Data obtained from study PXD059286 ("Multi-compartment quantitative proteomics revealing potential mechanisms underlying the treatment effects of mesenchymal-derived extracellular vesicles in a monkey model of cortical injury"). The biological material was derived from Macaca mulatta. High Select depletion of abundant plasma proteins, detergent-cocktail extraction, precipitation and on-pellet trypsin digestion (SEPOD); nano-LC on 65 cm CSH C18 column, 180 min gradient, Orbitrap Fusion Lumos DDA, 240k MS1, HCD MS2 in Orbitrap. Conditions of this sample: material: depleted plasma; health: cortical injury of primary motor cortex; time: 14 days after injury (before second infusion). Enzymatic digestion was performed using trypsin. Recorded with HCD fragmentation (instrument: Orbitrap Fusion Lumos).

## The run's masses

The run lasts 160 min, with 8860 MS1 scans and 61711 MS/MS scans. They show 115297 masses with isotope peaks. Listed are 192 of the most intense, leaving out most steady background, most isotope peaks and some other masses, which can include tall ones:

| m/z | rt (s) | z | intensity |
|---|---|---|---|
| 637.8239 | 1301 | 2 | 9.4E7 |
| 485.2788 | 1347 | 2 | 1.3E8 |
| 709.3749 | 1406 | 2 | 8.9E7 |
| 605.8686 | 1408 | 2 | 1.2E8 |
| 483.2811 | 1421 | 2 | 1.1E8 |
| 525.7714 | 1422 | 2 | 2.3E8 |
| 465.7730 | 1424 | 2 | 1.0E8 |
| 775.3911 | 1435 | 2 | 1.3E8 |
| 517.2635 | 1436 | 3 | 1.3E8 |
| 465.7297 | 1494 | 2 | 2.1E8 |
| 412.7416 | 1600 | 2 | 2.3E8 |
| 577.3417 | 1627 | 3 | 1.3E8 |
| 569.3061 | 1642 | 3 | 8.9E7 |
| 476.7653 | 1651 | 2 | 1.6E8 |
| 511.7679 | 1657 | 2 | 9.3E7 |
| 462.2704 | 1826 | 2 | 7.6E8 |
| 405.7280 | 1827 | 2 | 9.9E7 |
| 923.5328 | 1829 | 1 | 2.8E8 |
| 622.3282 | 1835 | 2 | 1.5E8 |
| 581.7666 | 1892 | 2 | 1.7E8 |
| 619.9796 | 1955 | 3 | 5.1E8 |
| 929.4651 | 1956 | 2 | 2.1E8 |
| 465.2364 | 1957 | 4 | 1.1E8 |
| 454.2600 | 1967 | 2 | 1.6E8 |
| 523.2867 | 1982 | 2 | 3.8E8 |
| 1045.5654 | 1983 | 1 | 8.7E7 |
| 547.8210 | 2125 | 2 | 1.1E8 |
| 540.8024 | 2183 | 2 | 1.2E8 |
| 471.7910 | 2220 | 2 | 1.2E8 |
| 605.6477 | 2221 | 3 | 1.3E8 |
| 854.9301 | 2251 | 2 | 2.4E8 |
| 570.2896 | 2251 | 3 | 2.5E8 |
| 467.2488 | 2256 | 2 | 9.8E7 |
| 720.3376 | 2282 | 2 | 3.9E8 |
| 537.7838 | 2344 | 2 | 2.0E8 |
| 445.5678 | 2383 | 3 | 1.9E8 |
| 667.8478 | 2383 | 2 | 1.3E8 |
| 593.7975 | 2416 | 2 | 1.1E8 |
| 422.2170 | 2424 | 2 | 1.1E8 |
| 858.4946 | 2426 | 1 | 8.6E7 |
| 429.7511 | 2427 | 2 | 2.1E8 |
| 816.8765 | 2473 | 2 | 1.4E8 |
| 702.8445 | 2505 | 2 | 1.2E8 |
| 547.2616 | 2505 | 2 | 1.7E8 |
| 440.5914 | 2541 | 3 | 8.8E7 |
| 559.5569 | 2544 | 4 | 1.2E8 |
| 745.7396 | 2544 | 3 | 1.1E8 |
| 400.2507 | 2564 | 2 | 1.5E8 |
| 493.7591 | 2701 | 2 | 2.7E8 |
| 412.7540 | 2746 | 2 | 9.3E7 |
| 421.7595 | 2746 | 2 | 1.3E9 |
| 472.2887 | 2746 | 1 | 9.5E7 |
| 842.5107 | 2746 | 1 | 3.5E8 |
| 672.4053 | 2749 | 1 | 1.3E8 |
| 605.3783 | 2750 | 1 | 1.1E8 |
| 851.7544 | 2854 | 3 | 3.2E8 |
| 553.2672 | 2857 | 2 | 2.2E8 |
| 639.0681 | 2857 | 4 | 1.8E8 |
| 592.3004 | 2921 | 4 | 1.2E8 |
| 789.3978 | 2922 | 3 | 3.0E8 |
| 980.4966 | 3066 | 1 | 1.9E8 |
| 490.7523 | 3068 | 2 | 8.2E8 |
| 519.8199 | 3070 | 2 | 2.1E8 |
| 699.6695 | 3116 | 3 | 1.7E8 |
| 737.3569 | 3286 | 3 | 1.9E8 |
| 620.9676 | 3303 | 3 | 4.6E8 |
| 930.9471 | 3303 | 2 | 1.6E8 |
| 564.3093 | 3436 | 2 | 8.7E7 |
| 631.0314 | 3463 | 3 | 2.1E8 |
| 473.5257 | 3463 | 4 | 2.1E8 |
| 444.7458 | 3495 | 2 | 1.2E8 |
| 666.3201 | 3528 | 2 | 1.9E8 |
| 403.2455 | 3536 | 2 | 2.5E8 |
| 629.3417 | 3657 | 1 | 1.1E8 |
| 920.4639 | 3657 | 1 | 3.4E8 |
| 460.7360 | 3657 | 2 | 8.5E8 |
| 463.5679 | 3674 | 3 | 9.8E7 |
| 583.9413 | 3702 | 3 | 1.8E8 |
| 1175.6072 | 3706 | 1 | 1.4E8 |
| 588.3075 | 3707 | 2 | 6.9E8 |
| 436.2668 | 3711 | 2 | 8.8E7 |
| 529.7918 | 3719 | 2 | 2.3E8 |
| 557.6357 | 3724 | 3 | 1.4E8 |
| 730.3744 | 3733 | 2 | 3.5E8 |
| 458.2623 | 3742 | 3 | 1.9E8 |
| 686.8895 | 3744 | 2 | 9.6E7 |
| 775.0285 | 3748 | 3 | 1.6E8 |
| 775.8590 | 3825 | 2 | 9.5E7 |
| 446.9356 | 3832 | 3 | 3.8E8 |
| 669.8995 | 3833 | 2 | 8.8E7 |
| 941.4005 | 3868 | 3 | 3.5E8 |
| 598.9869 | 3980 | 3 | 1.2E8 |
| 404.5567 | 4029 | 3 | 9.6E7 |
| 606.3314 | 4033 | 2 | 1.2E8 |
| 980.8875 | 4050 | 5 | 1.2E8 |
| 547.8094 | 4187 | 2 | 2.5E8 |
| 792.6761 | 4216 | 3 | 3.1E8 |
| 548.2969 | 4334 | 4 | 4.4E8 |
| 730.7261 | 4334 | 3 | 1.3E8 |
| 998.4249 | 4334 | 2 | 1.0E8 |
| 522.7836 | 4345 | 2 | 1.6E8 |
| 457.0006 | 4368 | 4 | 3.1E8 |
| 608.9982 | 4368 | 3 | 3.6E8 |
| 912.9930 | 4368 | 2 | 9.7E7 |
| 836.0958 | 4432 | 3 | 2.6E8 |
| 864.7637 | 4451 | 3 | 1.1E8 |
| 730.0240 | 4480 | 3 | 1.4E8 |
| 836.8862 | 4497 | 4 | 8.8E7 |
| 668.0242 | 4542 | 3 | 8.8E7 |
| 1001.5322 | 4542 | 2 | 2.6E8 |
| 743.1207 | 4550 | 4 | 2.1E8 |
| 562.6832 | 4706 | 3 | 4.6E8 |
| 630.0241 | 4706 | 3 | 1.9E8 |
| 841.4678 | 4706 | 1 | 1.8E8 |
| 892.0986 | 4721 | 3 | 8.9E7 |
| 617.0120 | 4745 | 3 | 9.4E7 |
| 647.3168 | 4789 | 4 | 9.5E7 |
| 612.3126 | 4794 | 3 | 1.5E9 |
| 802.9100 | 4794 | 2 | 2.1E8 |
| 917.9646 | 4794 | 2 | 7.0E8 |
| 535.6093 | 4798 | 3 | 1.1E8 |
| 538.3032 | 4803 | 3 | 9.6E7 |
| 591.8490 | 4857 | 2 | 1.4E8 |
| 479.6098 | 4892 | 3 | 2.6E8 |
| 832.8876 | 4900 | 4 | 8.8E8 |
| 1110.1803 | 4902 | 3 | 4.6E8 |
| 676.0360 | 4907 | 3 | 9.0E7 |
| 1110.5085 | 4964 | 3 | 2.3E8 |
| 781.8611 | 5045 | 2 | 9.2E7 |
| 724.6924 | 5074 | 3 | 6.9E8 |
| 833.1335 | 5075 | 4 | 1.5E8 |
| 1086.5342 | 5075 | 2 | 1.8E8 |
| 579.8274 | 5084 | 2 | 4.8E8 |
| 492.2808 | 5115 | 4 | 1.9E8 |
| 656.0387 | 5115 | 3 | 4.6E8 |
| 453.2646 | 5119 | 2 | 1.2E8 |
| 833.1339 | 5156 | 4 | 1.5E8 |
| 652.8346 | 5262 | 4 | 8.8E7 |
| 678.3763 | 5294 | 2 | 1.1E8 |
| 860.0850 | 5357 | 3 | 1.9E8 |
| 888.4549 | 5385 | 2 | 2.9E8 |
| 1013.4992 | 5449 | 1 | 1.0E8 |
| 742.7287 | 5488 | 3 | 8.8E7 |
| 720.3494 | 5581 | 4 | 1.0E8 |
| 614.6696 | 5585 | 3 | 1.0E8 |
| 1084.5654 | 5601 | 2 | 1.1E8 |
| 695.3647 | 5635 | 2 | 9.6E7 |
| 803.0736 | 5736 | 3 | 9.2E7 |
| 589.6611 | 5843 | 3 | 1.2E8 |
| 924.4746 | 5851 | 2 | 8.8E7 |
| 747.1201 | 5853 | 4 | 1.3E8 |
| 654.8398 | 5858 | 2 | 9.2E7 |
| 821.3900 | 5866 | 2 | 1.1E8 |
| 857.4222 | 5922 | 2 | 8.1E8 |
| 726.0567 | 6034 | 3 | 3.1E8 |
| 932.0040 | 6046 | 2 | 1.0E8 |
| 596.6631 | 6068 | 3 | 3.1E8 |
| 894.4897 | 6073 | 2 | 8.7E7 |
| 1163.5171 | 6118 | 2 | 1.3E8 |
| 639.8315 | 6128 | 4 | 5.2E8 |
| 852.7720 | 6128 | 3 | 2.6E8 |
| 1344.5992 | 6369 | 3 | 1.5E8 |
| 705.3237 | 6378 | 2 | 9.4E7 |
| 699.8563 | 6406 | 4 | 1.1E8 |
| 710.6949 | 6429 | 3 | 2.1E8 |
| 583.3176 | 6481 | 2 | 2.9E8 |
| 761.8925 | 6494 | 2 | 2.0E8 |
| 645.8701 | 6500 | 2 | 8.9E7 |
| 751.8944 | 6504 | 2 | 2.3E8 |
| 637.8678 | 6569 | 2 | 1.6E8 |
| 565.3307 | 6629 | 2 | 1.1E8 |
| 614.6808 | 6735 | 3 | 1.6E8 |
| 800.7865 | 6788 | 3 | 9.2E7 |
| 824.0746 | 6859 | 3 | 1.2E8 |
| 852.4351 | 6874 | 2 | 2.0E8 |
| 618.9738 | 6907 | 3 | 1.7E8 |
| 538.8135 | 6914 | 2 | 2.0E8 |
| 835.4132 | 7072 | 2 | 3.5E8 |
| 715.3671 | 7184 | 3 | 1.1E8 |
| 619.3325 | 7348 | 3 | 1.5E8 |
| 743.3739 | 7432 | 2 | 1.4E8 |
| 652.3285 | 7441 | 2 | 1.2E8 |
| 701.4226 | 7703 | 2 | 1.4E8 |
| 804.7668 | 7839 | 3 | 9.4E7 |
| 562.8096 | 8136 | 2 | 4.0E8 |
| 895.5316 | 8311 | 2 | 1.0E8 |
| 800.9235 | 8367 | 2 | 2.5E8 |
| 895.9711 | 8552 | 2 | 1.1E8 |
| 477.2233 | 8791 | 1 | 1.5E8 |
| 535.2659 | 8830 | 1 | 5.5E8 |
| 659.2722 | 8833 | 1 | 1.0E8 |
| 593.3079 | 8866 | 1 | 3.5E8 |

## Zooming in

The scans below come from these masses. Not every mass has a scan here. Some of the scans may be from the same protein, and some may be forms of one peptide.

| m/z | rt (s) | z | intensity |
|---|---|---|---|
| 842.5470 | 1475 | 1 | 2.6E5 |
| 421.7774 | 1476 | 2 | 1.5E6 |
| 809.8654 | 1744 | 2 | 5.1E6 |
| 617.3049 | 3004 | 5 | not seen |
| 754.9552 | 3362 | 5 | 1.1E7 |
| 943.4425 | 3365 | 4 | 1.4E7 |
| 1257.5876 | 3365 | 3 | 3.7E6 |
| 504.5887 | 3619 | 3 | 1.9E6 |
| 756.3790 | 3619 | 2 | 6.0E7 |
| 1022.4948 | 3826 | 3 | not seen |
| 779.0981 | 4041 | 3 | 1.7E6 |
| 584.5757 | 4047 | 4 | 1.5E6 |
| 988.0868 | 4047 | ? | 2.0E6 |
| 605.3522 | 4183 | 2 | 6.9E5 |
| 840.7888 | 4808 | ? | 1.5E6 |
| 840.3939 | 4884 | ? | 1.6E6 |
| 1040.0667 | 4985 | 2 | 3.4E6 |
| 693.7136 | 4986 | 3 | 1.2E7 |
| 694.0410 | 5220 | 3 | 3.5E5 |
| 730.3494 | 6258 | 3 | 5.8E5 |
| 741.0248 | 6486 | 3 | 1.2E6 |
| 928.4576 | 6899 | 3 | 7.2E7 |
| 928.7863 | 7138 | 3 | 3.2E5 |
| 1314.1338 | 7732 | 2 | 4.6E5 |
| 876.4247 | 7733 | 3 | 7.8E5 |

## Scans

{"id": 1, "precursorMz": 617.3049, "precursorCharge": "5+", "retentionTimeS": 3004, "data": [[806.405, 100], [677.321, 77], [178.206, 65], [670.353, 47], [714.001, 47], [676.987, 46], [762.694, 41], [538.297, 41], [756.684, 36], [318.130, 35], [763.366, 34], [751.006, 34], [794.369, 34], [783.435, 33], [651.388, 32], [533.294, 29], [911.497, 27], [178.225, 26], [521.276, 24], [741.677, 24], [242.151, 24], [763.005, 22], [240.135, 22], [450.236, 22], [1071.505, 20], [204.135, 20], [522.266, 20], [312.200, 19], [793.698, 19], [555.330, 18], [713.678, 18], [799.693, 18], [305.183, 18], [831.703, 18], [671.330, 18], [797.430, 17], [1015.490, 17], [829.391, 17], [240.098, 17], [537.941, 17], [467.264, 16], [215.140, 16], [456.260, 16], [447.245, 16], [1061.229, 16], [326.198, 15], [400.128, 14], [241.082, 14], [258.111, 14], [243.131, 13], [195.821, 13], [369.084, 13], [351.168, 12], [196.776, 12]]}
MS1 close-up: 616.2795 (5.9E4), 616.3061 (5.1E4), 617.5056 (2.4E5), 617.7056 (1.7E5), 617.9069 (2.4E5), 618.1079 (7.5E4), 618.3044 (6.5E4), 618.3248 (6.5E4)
Suggested sequence: QKVAQLEEQC[Carbamidomethyl]QEPC[Carbamidomethyl]KDTVQIHDITGK
ID confidence: 0.90
Protein: Fibrinogen gamma chain (FGG, F6UZ20)
Assignments: 204.135 y2+, 305.183 y3+, 533.294 y5+, 670.353 y6+, 783.435 y7+, 911.497 y8+, 806.405 y14++, 537.941 y14+++, 676.987 y17+++, 762.694 y19+++, 555.330 b5+, 447.245 y8-H2O++, 240.135 b2-NH3+, 538.297 b5-NH3+, 651.388 b6-NH3+, 326.198 b6-NH3++, 677.321 y17+++ isotope

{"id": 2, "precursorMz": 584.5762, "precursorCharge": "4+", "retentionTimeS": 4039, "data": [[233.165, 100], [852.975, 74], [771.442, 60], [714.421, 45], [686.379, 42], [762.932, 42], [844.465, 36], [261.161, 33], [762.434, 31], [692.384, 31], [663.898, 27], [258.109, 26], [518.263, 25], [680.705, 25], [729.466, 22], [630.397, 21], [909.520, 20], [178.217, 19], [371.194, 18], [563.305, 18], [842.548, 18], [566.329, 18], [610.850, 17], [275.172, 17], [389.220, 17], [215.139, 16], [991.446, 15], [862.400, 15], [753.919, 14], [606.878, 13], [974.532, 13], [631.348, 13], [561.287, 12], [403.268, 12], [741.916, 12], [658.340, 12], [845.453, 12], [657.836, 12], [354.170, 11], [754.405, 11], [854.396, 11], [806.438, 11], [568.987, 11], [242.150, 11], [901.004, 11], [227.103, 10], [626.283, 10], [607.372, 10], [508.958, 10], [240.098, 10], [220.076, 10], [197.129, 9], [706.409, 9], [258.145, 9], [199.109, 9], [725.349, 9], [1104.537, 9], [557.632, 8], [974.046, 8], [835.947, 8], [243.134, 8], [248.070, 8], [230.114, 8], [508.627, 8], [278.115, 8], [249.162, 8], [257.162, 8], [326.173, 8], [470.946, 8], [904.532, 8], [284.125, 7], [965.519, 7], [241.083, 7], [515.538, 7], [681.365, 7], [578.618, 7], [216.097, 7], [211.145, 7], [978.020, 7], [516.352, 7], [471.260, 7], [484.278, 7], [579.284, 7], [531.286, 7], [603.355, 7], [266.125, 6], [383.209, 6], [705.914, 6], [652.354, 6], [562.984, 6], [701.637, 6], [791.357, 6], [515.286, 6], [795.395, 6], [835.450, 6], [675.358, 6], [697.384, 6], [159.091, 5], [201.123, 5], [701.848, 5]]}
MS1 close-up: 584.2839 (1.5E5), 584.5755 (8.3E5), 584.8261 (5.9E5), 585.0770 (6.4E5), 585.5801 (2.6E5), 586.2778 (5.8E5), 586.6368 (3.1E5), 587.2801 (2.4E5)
Suggested sequence: FLQEIYNTNNQKIVNLKQK
ID confidence: 0.99
Protein: Fibrinogen gamma chain (FGG, F6UZ20)
Assignments: 275.172 y2+, 403.268 y3+, 516.352 y4+, 630.397 y5+, 729.466 y6+, 842.548 y7+, 606.878 y10++, 663.898 y11++, 714.421 y12++, 771.442 y13++, 852.975 y14++, 568.987 y14+++, 909.520 y15++, 974.046 y16++, 692.384 y17+++, 261.161 b2+, 389.220 b3+, 518.263 b4+, 631.348 b5+, 257.162 y2-H2O+, 258.145 y2-NH3+, 705.914 y12-NH3++, 762.434 y13-H2O++, 762.932 y13-NH3++, 844.465 y14-NH3++, 901.004 y15-NH3++, 965.519 y16-NH3++, 233.165 a2+, 603.355 a5+, 215.139 EI-CO internal, 216.097 NT internal, 230.114 QE-CO internal, 240.098 QE-H2O internal, 242.150 LQ internal, 243.134 EI internal, 258.109 QE internal, 278.115 YN internal, 371.194 LQE internal, 484.278 LQEI internal

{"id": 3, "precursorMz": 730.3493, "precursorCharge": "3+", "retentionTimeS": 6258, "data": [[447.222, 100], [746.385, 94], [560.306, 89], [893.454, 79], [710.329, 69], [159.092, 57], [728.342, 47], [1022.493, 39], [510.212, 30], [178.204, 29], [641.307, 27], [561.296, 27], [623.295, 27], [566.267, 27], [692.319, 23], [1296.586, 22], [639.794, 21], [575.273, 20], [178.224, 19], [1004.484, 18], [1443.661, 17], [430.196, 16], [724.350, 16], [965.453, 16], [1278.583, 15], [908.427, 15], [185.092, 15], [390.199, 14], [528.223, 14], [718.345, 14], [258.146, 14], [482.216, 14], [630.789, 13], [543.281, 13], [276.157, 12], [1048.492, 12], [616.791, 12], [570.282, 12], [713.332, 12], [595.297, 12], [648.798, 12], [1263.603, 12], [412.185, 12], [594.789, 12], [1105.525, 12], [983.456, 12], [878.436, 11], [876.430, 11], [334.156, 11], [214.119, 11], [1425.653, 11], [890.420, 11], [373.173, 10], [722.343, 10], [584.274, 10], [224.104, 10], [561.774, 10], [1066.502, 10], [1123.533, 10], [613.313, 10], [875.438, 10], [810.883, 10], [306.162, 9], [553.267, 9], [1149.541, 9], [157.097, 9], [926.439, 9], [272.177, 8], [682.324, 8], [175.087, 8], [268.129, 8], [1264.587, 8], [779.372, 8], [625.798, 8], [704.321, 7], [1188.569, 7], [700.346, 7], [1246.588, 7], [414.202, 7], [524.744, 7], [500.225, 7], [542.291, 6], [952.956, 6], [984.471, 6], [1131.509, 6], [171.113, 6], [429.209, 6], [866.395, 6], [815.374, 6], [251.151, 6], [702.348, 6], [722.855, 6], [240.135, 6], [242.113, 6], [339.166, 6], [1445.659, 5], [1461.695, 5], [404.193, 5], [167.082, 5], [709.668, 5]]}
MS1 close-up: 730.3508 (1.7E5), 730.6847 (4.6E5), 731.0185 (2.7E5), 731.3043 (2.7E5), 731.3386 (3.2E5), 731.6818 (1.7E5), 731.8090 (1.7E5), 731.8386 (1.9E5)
Suggested sequence: unknown

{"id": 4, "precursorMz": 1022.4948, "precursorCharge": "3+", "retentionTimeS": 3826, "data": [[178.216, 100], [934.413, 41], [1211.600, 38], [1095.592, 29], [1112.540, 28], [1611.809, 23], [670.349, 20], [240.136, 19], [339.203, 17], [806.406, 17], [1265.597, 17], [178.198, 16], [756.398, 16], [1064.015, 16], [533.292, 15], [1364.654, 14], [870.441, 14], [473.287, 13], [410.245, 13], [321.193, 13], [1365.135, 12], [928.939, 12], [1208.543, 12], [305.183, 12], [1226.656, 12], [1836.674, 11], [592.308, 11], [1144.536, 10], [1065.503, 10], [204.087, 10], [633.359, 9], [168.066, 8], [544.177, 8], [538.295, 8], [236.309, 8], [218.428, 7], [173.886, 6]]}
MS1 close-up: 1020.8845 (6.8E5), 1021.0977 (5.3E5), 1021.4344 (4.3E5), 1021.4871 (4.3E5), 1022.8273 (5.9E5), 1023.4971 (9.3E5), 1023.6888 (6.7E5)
Compared with scan 1, this peptide measures about 17.03 Da lighter. The peaks in common include scan 1's y3+, y5+, y6+ and y14++. Shifted by that mass: scan 1's b5+ to 538.295.
Suggested sequence: [Gln->pyro-Glu]-QKVAQLEEQC[Carbamidomethyl]QEPC[Carbamidomethyl]KDTVQIHDITGK
ID confidence: 0.90
Protein: Fibrinogen gamma chain (FGG, F6UZ20)
Assignments: 305.183 y3+, 533.292 y5+, 670.349 y6+, 1226.656 y11+, 1611.809 y14+, 806.406 y14++, 240.136 b2+, 339.203 b3+, 410.245 b4+, 538.295 b5+, 321.193 b3-H2O+

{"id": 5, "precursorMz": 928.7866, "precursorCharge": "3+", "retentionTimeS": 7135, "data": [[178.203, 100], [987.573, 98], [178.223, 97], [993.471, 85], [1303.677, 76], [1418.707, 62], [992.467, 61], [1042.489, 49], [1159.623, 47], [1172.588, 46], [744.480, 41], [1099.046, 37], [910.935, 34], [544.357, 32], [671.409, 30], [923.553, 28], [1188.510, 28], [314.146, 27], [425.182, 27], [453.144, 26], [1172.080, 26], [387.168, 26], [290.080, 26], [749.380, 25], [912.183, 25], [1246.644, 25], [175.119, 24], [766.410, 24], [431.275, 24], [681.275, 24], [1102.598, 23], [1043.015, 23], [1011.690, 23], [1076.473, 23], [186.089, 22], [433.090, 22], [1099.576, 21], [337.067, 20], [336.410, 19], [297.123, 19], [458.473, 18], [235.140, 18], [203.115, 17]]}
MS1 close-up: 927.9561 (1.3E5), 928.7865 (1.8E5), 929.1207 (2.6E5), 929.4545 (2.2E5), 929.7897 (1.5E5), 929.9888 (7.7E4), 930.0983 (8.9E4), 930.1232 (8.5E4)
Suggested sequence: ANQQFLVYC[Carbamidomethyl]EIDGSGN[Deamidated]GWTVLQKR
ID confidence: 0.99
Protein: Fibrinogen gamma chain (FGG, F6UZ20)
Assignments: 175.119 y1+, 431.275 y3+, 544.357 y4+, 744.480 y6+, 987.573 y8+, 1102.598 y9+, 1159.623 y10+, 1246.644 y11+, 1303.677 y12+, 1418.707 y13+, 910.935 y16++, 992.467 y17++, 1172.080 y20++, 186.089 b2+, 314.146 b3+, 297.123 b3-NH3+, 425.182 b4-NH3+, 290.080 C[Carbamidomethyl]E internal, 453.144 YC[Carbamidomethyl]E internal, 1172.588 y20++ isotope

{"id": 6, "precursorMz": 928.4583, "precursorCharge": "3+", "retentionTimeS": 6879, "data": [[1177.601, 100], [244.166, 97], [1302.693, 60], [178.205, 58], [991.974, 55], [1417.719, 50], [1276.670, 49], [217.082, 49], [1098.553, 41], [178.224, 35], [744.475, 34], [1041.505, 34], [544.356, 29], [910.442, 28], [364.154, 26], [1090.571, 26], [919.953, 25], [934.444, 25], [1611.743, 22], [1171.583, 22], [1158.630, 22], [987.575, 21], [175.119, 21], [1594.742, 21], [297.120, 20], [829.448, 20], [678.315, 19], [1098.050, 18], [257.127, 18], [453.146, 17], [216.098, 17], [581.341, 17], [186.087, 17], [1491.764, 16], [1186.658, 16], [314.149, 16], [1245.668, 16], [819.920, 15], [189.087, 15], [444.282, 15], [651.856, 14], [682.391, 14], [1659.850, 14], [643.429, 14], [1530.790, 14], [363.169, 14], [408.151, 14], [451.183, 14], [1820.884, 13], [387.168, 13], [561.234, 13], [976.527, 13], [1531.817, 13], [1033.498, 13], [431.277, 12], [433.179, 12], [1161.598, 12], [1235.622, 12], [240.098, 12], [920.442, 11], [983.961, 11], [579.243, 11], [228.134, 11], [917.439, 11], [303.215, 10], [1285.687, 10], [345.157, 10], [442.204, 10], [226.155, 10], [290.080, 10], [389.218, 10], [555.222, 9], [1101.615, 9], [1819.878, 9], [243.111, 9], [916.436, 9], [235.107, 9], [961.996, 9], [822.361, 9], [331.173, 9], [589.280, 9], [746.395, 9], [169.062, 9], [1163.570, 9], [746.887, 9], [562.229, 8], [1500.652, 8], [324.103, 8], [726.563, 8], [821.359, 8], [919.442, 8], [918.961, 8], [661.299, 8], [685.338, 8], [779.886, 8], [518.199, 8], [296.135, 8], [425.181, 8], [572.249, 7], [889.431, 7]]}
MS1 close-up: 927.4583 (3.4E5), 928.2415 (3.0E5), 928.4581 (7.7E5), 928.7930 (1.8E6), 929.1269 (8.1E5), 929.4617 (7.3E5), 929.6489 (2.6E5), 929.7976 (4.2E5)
Relative to scan 5, this peptide measures about 0.98 Da lighter. The peaks in common include that scan's b2+, b3+, y1+, y3+, y4+, y6+ and y8+. Moved by the same mass: that scan's y9+ to 1101.615, y10+ to 1158.630, y11+ to 1245.668, y12+ to 1302.693, y13+ to 1417.719.
Suggested sequence: ANQQFLVYC[Carbamidomethyl]EIDGSGNGWTVLQKR
ID confidence: 0.99
Protein: Fibrinogen gamma chain (FGG, F6UZ20)
Assignments: 175.119 y1+, 303.215 y2+, 431.277 y3+, 544.356 y4+, 643.429 y5+, 744.475 y6+, 987.575 y8+, 1101.615 y9+, 1158.630 y10+, 1245.668 y11+, 1302.693 y12+, 651.856 y12++, 1417.719 y13+, 1530.790 y14+, 1659.850 y15+, 1819.878 y16+, 910.442 y16++, 991.974 y17++, 1041.505 y18++, 1098.050 y19++, 1171.583 y20++, 1235.622 y21++, 186.087 b2+, 314.149 b3+, 442.204 b4+, 589.280 b5+, 169.062 b2-NH3+, 296.135 b3-H2O+, 297.120 b3-NH3+, 425.181 b4-NH3+, 572.249 b5-NH3+, 685.338 b6-NH3+, 345.157 GWT internal, 389.218 QFL internal, 453.146 YC[Carbamidomethyl]E internal, 1098.553 y19++ isotope, 1820.884 y16+ isotope
Likely interfering peptide: SEFSQVSNFFTHSLPK [z=2] - 217.082 b2+, 244.166 y2+, 364.154 b3+, 444.282 y4+, 451.183 b4+, 579.243 b5+, 581.341 y5+, 682.391 y6+, 976.527 y8+, 1090.571 y9+, 1177.601 y10+, 1276.670 y11+, 1491.764 y13+, 1611.743 b14+

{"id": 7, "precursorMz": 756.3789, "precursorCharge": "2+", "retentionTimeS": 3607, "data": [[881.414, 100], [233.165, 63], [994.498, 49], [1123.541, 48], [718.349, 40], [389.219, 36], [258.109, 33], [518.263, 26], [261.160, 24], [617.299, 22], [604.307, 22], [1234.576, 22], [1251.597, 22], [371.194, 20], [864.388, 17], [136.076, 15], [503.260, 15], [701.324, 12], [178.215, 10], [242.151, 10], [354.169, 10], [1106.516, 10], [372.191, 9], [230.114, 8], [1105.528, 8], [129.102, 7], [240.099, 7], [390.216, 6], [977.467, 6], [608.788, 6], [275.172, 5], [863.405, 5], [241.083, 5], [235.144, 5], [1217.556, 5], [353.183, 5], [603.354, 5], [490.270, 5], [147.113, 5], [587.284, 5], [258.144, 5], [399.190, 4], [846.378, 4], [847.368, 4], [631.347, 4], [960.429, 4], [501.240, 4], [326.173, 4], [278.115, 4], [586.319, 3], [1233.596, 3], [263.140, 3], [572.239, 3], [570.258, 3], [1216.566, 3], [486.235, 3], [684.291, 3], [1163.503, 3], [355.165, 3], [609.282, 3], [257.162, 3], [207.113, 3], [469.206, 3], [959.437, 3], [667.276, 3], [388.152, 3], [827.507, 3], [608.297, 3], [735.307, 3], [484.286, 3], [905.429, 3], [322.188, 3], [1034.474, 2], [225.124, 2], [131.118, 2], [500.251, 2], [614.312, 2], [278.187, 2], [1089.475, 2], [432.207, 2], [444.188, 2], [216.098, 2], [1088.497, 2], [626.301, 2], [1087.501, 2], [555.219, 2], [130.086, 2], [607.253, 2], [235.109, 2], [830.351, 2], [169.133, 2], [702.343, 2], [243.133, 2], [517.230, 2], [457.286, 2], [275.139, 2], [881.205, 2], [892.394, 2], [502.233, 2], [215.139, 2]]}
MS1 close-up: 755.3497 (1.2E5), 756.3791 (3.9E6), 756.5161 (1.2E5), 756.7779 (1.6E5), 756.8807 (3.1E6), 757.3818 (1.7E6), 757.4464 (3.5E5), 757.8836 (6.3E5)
Against scan 2, the neutral mass is about 823.53 Da lighter. The peaks in common include scan 2's b2+, b3+, b4+, b5+ and y2+.
Suggested sequence: FLQEIYNTNNQK
ID confidence: 0.99
Protein: Fibrinogen gamma chain (FGG, F6UZ20)
Assignments: 147.113 y1+, 275.172 y2+, 503.260 y4+, 604.307 y5+, 718.349 y6+, 881.414 y7+, 994.498 y8+, 1251.597 y10+, 626.301 y10++, 261.160 b2+, 389.219 b3+, 518.263 b4+, 631.347 b5+, 1123.541 b9+, 129.102 y1-H2O+, 130.086 y1-NH3+, 257.162 y2-H2O+, 258.144 y2-NH3+, 486.235 y4-NH3+, 587.284 y5-NH3+, 701.324 y6-NH3+, 863.405 y7-H2O+, 864.388 y7-NH3+, 432.207 y7-H2O++, 977.467 y8-NH3+, 1233.596 y10-H2O+, 1234.576 y10-NH3+, 617.299 y10-H2O++, 372.191 b3-NH3+, 500.251 b4-H2O+, 501.240 b4-NH3+, 1105.528 b9-H2O+, 1106.516 b9-NH3+, 233.165 a2+, 490.270 a4+, 603.354 a5+, 215.139 EI-CO internal, 216.098 NT internal, 225.124 EI-H2O internal, 230.114 QE-CO internal, 240.099 QE-H2O internal, 242.151 LQ internal, 243.133 EI internal, 258.109 QE internal, 278.115 YN internal, 353.183 LQE-H2O internal, 371.194 LQE internal, 444.188 NTNN internal, 136.076 Y immonium

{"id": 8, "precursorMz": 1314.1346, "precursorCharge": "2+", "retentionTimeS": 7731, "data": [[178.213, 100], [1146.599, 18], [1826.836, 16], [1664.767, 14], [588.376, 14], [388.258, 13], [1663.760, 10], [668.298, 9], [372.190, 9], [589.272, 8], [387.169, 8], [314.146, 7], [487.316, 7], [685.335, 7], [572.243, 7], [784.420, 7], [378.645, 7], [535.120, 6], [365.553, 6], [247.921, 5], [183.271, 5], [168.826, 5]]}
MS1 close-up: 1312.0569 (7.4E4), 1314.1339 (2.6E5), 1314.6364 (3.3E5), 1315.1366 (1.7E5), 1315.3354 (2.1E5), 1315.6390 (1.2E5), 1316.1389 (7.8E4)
Compared with scan 6, the neutral mass is about 156.10 Da lighter. Shared peaks include scan 6's b3+ and b5+. Shifted by that mass: that scan's y4+ to 388.258 (y3+ here), y6+ to 588.376 (y5+ here), y12+ to 1146.599 (y11+ here), y16+ to 1663.760 (y15+ here).
Suggested sequence: ANQQFLVYC[Carbamidomethyl]EIDGSGNGWTVLQK
ID confidence: 0.90
Protein: Fibrinogen gamma chain (FGG, F6UZ20)
Assignments: 388.258 y3+, 487.316 y4+, 588.376 y5+, 1146.599 y11+, 1663.760 y15+, 1826.836 y16+, 314.146 b3+, 589.272 b5+, 572.243 b5-NH3+, 685.335 b6-NH3+, 1664.767 b15-H2O+

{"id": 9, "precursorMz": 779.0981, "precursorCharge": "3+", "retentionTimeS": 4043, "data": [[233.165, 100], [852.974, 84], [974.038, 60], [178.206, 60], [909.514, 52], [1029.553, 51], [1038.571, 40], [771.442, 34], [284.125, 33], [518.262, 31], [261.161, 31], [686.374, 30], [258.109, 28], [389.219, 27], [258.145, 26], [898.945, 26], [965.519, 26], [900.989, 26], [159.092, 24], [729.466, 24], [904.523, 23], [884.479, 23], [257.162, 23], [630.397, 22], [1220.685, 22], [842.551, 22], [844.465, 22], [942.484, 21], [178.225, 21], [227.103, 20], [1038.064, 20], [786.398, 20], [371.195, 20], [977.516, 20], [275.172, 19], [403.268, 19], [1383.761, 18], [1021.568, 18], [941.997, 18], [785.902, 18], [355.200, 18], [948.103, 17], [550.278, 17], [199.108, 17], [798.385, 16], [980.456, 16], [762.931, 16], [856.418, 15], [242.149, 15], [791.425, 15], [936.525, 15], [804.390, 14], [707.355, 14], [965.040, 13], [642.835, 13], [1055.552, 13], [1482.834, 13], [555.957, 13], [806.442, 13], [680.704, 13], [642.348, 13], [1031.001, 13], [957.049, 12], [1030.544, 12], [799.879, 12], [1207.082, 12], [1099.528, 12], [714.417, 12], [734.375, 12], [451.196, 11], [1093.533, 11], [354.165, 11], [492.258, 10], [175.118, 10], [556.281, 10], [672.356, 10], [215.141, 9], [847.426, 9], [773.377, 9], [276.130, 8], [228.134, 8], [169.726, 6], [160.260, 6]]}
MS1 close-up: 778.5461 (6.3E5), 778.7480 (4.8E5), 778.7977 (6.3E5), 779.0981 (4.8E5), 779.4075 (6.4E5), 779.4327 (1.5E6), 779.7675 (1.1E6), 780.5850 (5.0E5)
Same neutral mass as scan 2, at another charge and at about the same time. Shared peaks include that scan's y5+, y6+, y7+, y12++, y13++, y14++, y15++ and y16++.
Suggested sequence: FLQEIYNTNNQKIVNLKQK
ID confidence: 0.99
Protein: Fibrinogen gamma chain (FGG, F6UZ20)
Assignments: 275.172 y2+, 403.268 y3+, 630.397 y5+, 729.466 y6+, 842.551 y7+, 714.417 y12++, 771.442 y13++, 852.974 y14++, 909.514 y15++, 974.038 y16++, 1038.064 y17++, 261.161 b2+, 389.219 b3+, 518.262 b4+, 257.162 y2-H2O+, 258.145 y2-NH3+, 762.931 y13-NH3++, 844.465 y14-NH3++, 965.040 y16-H2O++, 965.519 y16-NH3++, 1029.553 y17-NH3++, 233.165 a2+, 228.134 NL internal, 242.149 LQ internal, 258.109 QE internal, 371.195 LQE internal, 1038.571 y17++ isotope

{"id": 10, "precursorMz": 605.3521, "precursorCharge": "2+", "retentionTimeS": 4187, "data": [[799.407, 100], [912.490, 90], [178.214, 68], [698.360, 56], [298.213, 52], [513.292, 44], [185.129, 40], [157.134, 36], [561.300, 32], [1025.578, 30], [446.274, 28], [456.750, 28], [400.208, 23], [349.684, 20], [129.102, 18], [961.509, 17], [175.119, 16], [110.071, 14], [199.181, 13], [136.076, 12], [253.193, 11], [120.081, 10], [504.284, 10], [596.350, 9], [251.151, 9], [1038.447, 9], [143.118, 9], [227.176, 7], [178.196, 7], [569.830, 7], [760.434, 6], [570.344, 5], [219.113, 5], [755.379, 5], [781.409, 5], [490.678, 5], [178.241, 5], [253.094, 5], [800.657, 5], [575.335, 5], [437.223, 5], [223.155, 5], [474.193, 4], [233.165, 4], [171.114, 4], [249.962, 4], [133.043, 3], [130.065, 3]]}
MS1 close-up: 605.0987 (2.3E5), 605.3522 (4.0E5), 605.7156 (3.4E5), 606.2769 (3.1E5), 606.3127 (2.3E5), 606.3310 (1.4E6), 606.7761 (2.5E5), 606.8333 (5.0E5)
Suggested sequence: ALILTHDASIR
ID confidence: 0.99
Protein: Fibrinogen gamma chain (FGG, F6UZ20)
Assignments: 175.119 y1+, 446.274 y4+, 561.300 y5+, 698.360 y6+, 349.684 y6++, 799.407 y7+, 400.208 y7++, 912.490 y8+, 456.750 y8++, 1025.578 y9+, 513.292 y9++, 569.830 y10++, 185.129 b2+, 298.213 b3+, 504.284 y9-H2O++, 157.134 a2+, 596.350 parent-H2O++, 199.181 LI-CO internal, 227.176 LI internal, 253.094 HD internal, 110.071 H immonium

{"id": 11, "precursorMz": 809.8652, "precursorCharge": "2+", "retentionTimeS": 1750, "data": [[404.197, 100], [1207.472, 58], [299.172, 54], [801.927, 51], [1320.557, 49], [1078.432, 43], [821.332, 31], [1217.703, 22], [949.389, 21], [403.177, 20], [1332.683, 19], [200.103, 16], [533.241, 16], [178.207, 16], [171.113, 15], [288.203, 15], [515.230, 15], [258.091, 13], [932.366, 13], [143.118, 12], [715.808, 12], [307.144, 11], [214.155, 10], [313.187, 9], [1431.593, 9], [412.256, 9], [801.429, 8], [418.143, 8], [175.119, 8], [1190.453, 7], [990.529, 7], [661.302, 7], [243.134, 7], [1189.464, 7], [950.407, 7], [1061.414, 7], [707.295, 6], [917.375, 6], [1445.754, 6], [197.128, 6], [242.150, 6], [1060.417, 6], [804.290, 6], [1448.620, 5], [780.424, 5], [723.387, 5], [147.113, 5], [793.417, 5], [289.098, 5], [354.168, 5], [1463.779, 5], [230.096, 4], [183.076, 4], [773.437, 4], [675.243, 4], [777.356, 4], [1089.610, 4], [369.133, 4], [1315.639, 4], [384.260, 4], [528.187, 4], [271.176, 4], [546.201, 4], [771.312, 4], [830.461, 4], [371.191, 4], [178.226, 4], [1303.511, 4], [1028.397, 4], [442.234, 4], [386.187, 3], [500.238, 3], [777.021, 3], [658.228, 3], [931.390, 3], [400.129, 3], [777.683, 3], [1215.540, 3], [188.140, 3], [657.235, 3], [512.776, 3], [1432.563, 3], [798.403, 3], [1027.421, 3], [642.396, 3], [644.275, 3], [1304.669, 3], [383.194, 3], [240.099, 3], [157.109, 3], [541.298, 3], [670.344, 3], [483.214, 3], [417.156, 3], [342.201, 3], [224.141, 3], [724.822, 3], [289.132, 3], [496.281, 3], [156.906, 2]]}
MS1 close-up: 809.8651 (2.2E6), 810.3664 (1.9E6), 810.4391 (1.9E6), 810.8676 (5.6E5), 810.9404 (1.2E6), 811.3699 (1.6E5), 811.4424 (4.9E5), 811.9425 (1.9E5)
Suggested sequence: VAQLEEQC[Carbamidomethyl]QEPC[Carbamidomethyl]K
ID confidence: 0.99
Protein: Fibrinogen gamma chain (FGG, F6UZ20)
Assignments: 147.113 y1+, 307.144 y2+, 404.197 y3+, 533.241 y4+, 661.302 y5+, 821.332 y6+, 949.389 y7+, 1078.432 y8+, 1207.472 y9+, 1320.557 y10+, 1448.620 y11+, 171.113 b2+, 299.172 b3+, 412.256 b4+, 541.298 b5+, 670.344 b6+, 798.403 b7+, 1215.540 b10+, 289.132 y2-H2O+, 386.187 y3-H2O+, 515.230 y4-H2O+, 644.275 y5-NH3+, 932.366 y7-NH3+, 1060.417 y8-H2O+, 1061.414 y8-NH3+, 1189.464 y9-H2O+, 1190.453 y9-NH3+, 1431.593 y11-NH3+, 715.808 y11-H2O++, 143.118 a2+, 271.176 a3+, 384.260 a4+, 200.103 AQ internal, 214.155 QL-CO internal, 230.096 PC[Carbamidomethyl]-CO internal, 242.150 QL internal, 243.134 LE internal, 258.091 PC[Carbamidomethyl] internal, 289.098 QC[Carbamidomethyl] internal, 313.187 AQL internal, 371.191 QLE internal, 400.129 EQC[Carbamidomethyl]-H2O internal, 417.156 QC[Carbamidomethyl]Q internal, 418.143 EQC[Carbamidomethyl] internal, 442.234 AQLE internal, 500.238 QLEE internal, 546.201 EQC[Carbamidomethyl]Q internal

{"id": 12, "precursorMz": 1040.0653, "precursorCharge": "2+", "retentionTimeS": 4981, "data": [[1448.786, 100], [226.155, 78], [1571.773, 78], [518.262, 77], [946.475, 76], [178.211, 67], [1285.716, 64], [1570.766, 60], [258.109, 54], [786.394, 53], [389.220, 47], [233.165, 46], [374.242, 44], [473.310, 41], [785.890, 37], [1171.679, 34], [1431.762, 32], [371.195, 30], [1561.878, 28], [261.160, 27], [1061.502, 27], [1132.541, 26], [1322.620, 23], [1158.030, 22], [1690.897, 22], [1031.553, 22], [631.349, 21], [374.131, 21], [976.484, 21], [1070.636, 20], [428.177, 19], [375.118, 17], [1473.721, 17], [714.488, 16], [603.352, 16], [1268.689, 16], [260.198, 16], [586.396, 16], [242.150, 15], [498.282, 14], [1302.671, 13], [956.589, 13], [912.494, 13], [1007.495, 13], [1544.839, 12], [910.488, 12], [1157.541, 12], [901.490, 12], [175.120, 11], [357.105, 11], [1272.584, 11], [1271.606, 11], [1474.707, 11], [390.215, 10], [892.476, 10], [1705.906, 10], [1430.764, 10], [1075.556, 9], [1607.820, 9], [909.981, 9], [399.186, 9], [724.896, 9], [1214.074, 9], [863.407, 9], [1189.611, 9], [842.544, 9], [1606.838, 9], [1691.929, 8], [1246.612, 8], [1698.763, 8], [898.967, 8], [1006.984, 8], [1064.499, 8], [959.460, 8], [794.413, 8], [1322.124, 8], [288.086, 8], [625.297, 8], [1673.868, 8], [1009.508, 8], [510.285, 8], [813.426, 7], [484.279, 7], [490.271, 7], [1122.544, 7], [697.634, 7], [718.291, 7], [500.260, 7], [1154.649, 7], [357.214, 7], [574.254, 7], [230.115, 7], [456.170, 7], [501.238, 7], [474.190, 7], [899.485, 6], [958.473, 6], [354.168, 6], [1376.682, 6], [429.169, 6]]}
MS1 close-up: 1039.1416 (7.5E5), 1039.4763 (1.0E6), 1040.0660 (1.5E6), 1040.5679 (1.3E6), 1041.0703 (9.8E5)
Against scan 9, the neutral mass is about 256.16 Da lighter. Recurring here: scan 9's b2+, b3+ and b4+. Shifted by that mass, divided by the ion's charge: that scan's y5+ to 374.242 (y3+ here), y6+ to 473.310 (y4+ here), y7+ to 586.396 (y5+ here), y14++ to 724.896 (y12++ here), y17++ to 909.981 (y15++ here).
Suggested sequence: FLQEIYNTNNQKIVNLK
ID confidence: 0.99
Protein: Fibrinogen gamma chain (FGG, F6UZ20)
Assignments: 260.198 y2+, 374.242 y3+, 473.310 y4+, 586.396 y5+, 714.488 y6+, 842.544 y7+, 956.589 y8+, 1070.636 y9+, 1171.679 y10+, 1285.716 y11+, 1448.786 y12+, 724.896 y12++, 1561.878 y13+, 1690.897 y14+, 909.981 y15++, 261.160 b2+, 389.220 b3+, 518.262 b4+, 631.349 b5+, 794.413 b6+, 1009.508 b8+, 1606.838 b13+, 1705.906 b14+, 910.488 b15++, 357.214 y3-NH3+, 1154.649 y10-NH3+, 1268.689 y11-NH3+, 1430.764 y12-H2O+, 1431.762 y12-NH3+, 1544.839 y13-NH3+, 1673.868 y14-NH3+, 901.490 y15-NH3++, 501.238 b4-NH3+, 233.165 a2+, 490.271 a4+, 603.352 a5+, 1031.553 parent-NH3++, 230.115 QE-CO internal, 242.150 LQ internal, 258.109 QE internal, 371.195 LQE internal, 484.279 LQEI internal

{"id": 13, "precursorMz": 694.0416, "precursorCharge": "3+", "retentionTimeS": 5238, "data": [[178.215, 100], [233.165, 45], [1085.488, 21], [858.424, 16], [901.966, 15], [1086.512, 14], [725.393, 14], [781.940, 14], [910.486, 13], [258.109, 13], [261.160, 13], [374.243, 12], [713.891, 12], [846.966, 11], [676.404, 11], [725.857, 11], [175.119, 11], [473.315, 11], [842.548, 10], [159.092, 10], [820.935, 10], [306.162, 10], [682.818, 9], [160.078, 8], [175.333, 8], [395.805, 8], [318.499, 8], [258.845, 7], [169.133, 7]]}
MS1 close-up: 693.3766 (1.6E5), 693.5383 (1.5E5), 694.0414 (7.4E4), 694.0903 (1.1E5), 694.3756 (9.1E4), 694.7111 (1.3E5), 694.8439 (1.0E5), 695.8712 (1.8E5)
Suggested sequence: FLQEIYNTNN[Deamidated]QKIVNLK
ID confidence: 0.40
Alternatives: FLQEIYN[Deamidated]TNNQKIVNLK [0.25]; FLQEIYNTN[Deamidated]NQKIVNLK [0.20]
Protein: Fibrinogen gamma chain (FGG, F6UZ20)
Assignments, assuming the first: 374.243 y3+, 473.315 y4+, 842.548 y7+, 725.393 y12++, 781.940 y13++, 910.486 y15++, 261.160 b2+, 901.966 b15-H2O++, 233.165 a2+

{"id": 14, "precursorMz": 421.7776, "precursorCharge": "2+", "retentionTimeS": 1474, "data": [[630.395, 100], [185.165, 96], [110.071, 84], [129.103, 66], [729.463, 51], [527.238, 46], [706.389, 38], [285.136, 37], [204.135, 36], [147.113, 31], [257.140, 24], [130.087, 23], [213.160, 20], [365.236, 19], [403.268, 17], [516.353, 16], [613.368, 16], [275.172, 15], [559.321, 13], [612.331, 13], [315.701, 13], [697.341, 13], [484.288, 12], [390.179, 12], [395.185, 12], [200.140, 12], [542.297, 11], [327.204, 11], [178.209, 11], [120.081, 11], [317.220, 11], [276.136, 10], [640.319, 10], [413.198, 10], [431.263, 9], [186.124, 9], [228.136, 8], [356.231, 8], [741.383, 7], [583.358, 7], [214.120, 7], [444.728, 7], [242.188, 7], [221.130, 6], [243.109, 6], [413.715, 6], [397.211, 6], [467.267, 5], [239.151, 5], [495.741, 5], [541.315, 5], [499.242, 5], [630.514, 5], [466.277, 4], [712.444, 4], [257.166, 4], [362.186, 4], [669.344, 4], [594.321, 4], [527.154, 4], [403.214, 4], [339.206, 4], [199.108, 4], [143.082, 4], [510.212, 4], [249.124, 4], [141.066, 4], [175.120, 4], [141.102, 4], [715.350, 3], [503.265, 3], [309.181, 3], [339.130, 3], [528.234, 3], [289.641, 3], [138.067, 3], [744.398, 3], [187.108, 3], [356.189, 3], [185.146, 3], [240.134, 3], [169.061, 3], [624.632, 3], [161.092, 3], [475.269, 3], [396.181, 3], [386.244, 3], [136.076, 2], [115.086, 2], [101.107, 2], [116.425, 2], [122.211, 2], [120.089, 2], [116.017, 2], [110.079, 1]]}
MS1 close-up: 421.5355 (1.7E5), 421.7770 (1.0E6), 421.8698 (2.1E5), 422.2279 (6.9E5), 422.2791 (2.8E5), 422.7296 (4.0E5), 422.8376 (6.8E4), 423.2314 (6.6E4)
Relative to scan 9, this peptide measures about 1492.73 Da lighter. Shared peaks include that scan's y2+, y3+, y5+ and y6+.
Suggested sequence: IVNLKQK
ID confidence: 0.99
Protein: Fibrinogen gamma chain (FGG, F6UZ20)
Assignments: 147.113 y1+, 275.172 y2+, 403.268 y3+, 516.353 y4+, 630.395 y5+, 315.701 y5++, 729.463 y6+, 365.236 y6++, 213.160 b2+, 327.204 b3+, 129.103 y1-H2O+, 130.087 y1-NH3+, 386.244 y3-NH3+, 613.368 y5-NH3+, 712.444 y6-NH3+, 185.165 a2+, 356.231 NLK internal, 484.288 NLKQ internal, 101.107 K immonium
Likely interfering peptide: HFQNLGK [z=2] - 204.135 y2+, 285.136 b2+, 317.220 y3+, 431.263 y4+, 527.238 b4+, 559.321 y5+, 640.319 b5+, 697.341 b6+, 706.389 y6+

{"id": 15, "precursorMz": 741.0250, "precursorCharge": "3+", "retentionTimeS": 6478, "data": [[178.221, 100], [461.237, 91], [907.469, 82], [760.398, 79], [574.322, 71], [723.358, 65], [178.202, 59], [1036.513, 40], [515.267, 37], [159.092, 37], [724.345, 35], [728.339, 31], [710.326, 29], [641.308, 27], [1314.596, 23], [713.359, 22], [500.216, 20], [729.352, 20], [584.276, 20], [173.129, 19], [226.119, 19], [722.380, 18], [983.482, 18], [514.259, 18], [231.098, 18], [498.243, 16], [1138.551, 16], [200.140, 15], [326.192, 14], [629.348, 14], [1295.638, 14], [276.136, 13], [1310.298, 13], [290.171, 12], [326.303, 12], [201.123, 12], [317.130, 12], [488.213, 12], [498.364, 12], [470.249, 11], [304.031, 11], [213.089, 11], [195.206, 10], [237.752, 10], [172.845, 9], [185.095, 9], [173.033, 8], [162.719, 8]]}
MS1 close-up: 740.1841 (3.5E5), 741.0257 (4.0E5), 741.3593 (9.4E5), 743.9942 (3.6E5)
Suggested sequence: EGFGHLSPTGTTEFWLGNE[Methyl]K
ID confidence: 0.35
Protein: Fibrinogen gamma chain (FGG, F6UZ20), if the peptide is right
Assignments: 290.171 y2+, 461.237 y4+, 574.322 y5+, 760.398 y6+, 907.469 y7+, 1036.513 y8+, 1295.638 y11+, 641.308 b6+, 728.339 b7+, 1314.596 b13+, 710.326 b7-H2O+, 584.276 b12-H2O++, 173.129 LS-CO internal, 185.095 SP internal, 201.123 LS internal, 213.089 TE-H2O internal, 231.098 TE internal, 159.092 W immonium

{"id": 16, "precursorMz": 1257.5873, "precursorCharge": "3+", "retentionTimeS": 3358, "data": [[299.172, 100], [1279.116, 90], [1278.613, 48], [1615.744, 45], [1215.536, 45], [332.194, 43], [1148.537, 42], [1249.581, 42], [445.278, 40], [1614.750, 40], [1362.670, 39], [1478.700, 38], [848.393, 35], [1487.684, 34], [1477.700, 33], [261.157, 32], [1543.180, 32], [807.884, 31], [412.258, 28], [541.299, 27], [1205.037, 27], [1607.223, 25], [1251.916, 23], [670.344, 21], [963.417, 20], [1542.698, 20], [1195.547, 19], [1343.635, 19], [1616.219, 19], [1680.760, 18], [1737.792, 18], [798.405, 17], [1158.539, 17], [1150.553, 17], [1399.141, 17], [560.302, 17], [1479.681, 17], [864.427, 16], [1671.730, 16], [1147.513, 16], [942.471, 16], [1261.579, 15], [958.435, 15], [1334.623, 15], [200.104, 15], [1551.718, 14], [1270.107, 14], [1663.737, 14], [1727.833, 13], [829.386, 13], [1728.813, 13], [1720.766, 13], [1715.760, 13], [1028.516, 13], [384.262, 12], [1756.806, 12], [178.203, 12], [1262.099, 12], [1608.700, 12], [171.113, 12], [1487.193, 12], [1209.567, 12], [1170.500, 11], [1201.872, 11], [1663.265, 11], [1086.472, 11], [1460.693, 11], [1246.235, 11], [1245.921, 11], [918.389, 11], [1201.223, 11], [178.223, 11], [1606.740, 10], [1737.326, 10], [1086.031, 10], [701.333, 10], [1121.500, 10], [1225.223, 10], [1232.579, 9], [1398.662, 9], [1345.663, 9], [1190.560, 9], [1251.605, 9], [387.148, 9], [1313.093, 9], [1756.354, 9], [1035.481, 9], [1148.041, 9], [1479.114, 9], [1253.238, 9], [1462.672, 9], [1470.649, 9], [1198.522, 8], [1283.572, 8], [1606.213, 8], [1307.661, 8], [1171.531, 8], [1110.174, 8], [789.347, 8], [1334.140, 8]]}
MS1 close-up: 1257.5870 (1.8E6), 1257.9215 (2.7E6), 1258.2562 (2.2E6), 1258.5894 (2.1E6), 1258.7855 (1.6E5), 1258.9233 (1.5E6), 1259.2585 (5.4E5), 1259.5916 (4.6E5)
Compared with scan 11, the neutral mass is about 2152.02 Da heavier. The peaks in common include that scan's b2+, b3+, b4+, b5+, b6+, b7+ and b10+.
Suggested sequence: VAQLEEQC[Carbamidomethyl]QEPC[Carbamidomethyl]KDTVQIHDITGKDC[Carbamidomethyl]QDIANK
ID confidence: 0.99
Protein: Fibrinogen gamma chain (FGG, F6UZ20)
Assignments: 261.157 y2+, 332.194 y3+, 445.278 y4+, 560.302 y5+, 848.393 y7+, 963.417 y8+, 1148.537 y10+, 1249.581 y11+, 1362.670 y12+, 1477.700 y13+, 1614.750 y14+, 807.884 y14++, 1727.833 y15+, 864.427 y15++, 1028.516 y18++, 1086.031 y19++, 1278.613 y22++, 1487.193 y25++, 1615.744 y27++, 171.113 b2+, 299.172 b3+, 412.258 b4+, 541.299 b5+, 670.344 b6+, 798.405 b7+, 958.435 b8+, 1086.472 b9+, 1215.536 b10+, 1715.760 b14+, 1147.513 b19++, 1205.037 b20++, 1261.579 b21++, 1606.213 b27++, 1663.737 b28++, 1232.579 y11-NH3+, 1345.663 y12-NH3+, 1460.693 y13-NH3+, 1270.107 y22-NH3++, 1334.140 y23-H2O++, 1334.623 y23-NH3++, 1398.662 y24-NH3++, 1542.698 y26-NH3++, 1606.740 y27-H2O++, 1607.223 y27-NH3++, 1671.730 y28-NH3++, 1198.522 b10-NH3+, 384.262 a4+, 1251.605 parent-H2O+++, 1251.916 parent-NH3+++, 200.104 AQ internal, 701.333 PC[Carbamidomethyl]KDTV internal, 1279.116 y22++ isotope, 1478.700 y13+ isotope, 1487.684 y25++ isotope

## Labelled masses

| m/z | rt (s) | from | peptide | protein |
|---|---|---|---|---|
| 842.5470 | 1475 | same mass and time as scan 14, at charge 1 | IVNLKQK | FGG |
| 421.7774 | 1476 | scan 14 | IVNLKQK | FGG |
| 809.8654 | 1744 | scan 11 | VAQLEEQC[Carbamidomethyl]QEPC[Carbamidomethyl]K | FGG |
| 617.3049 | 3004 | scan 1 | QKVAQLEEQC[Carbamidomethyl]QEPC[Carbamidomethyl]KDTVQIHDITGK | FGG |
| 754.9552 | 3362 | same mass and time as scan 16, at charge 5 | VAQLEEQC[Carbamidomethyl]QEPC[Carbamidomethyl]KDTVQIHDITGKDC[Carbamidomethyl]QDIANK | FGG |
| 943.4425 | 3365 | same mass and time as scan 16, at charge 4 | VAQLEEQC[Carbamidomethyl]QEPC[Carbamidomethyl]KDTVQIHDITGKDC[Carbamidomethyl]QDIANK | FGG |
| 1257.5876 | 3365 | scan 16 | VAQLEEQC[Carbamidomethyl]QEPC[Carbamidomethyl]KDTVQIHDITGKDC[Carbamidomethyl]QDIANK | FGG |
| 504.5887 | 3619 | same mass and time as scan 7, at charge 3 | FLQEIYNTNNQK | FGG |
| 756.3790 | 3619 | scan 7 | FLQEIYNTNNQK | FGG |
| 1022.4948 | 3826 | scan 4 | [Gln->pyro-Glu]-QKVAQLEEQC[Carbamidomethyl]QEPC[Carbamidomethyl]KDTVQIHDITGK | FGG |
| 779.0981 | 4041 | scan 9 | FLQEIYNTNNQKIVNLKQK | FGG |
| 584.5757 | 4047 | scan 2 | FLQEIYNTNNQKIVNLKQK | FGG |
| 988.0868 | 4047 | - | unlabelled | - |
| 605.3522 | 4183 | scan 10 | ALILTHDASIR | FGG |
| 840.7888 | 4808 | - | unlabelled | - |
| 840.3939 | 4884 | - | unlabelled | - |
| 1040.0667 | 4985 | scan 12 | FLQEIYNTNNQKIVNLK | FGG |
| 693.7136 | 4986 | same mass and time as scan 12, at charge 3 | FLQEIYNTNNQKIVNLK | FGG |
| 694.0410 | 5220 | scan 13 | FLQEIYNTNN[Deamidated]QKIVNLK (site uncertain) | FGG |
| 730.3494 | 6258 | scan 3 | unlabelled | - |
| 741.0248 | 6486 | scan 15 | EGFGHLSPTGTTEFWLGNE[Methyl]K (only a guess) | FGG, if the peptide is right |
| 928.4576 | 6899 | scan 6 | ANQQFLVYC[Carbamidomethyl]EIDGSGNGWTVLQKR | FGG |
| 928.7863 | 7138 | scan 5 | ANQQFLVYC[Carbamidomethyl]EIDGSGN[Deamidated]GWTVLQKR | FGG |
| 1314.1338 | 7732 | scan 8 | ANQQFLVYC[Carbamidomethyl]EIDGSGNGWTVLQK | FGG |
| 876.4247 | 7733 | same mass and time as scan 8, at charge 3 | ANQQFLVYC[Carbamidomethyl]EIDGSGNGWTVLQK | FGG |

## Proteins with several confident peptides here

- Scans 1, 2, 4, 5, 6, 7, 8, 9, 10, 11, 12, 13, 14 and 16: 10 peptides of Fibrinogen gamma chain (FGG, F6UZ20). These scans cover residues 124-185 and 200-223 of its 437 residues. Scan 15 may belong here too.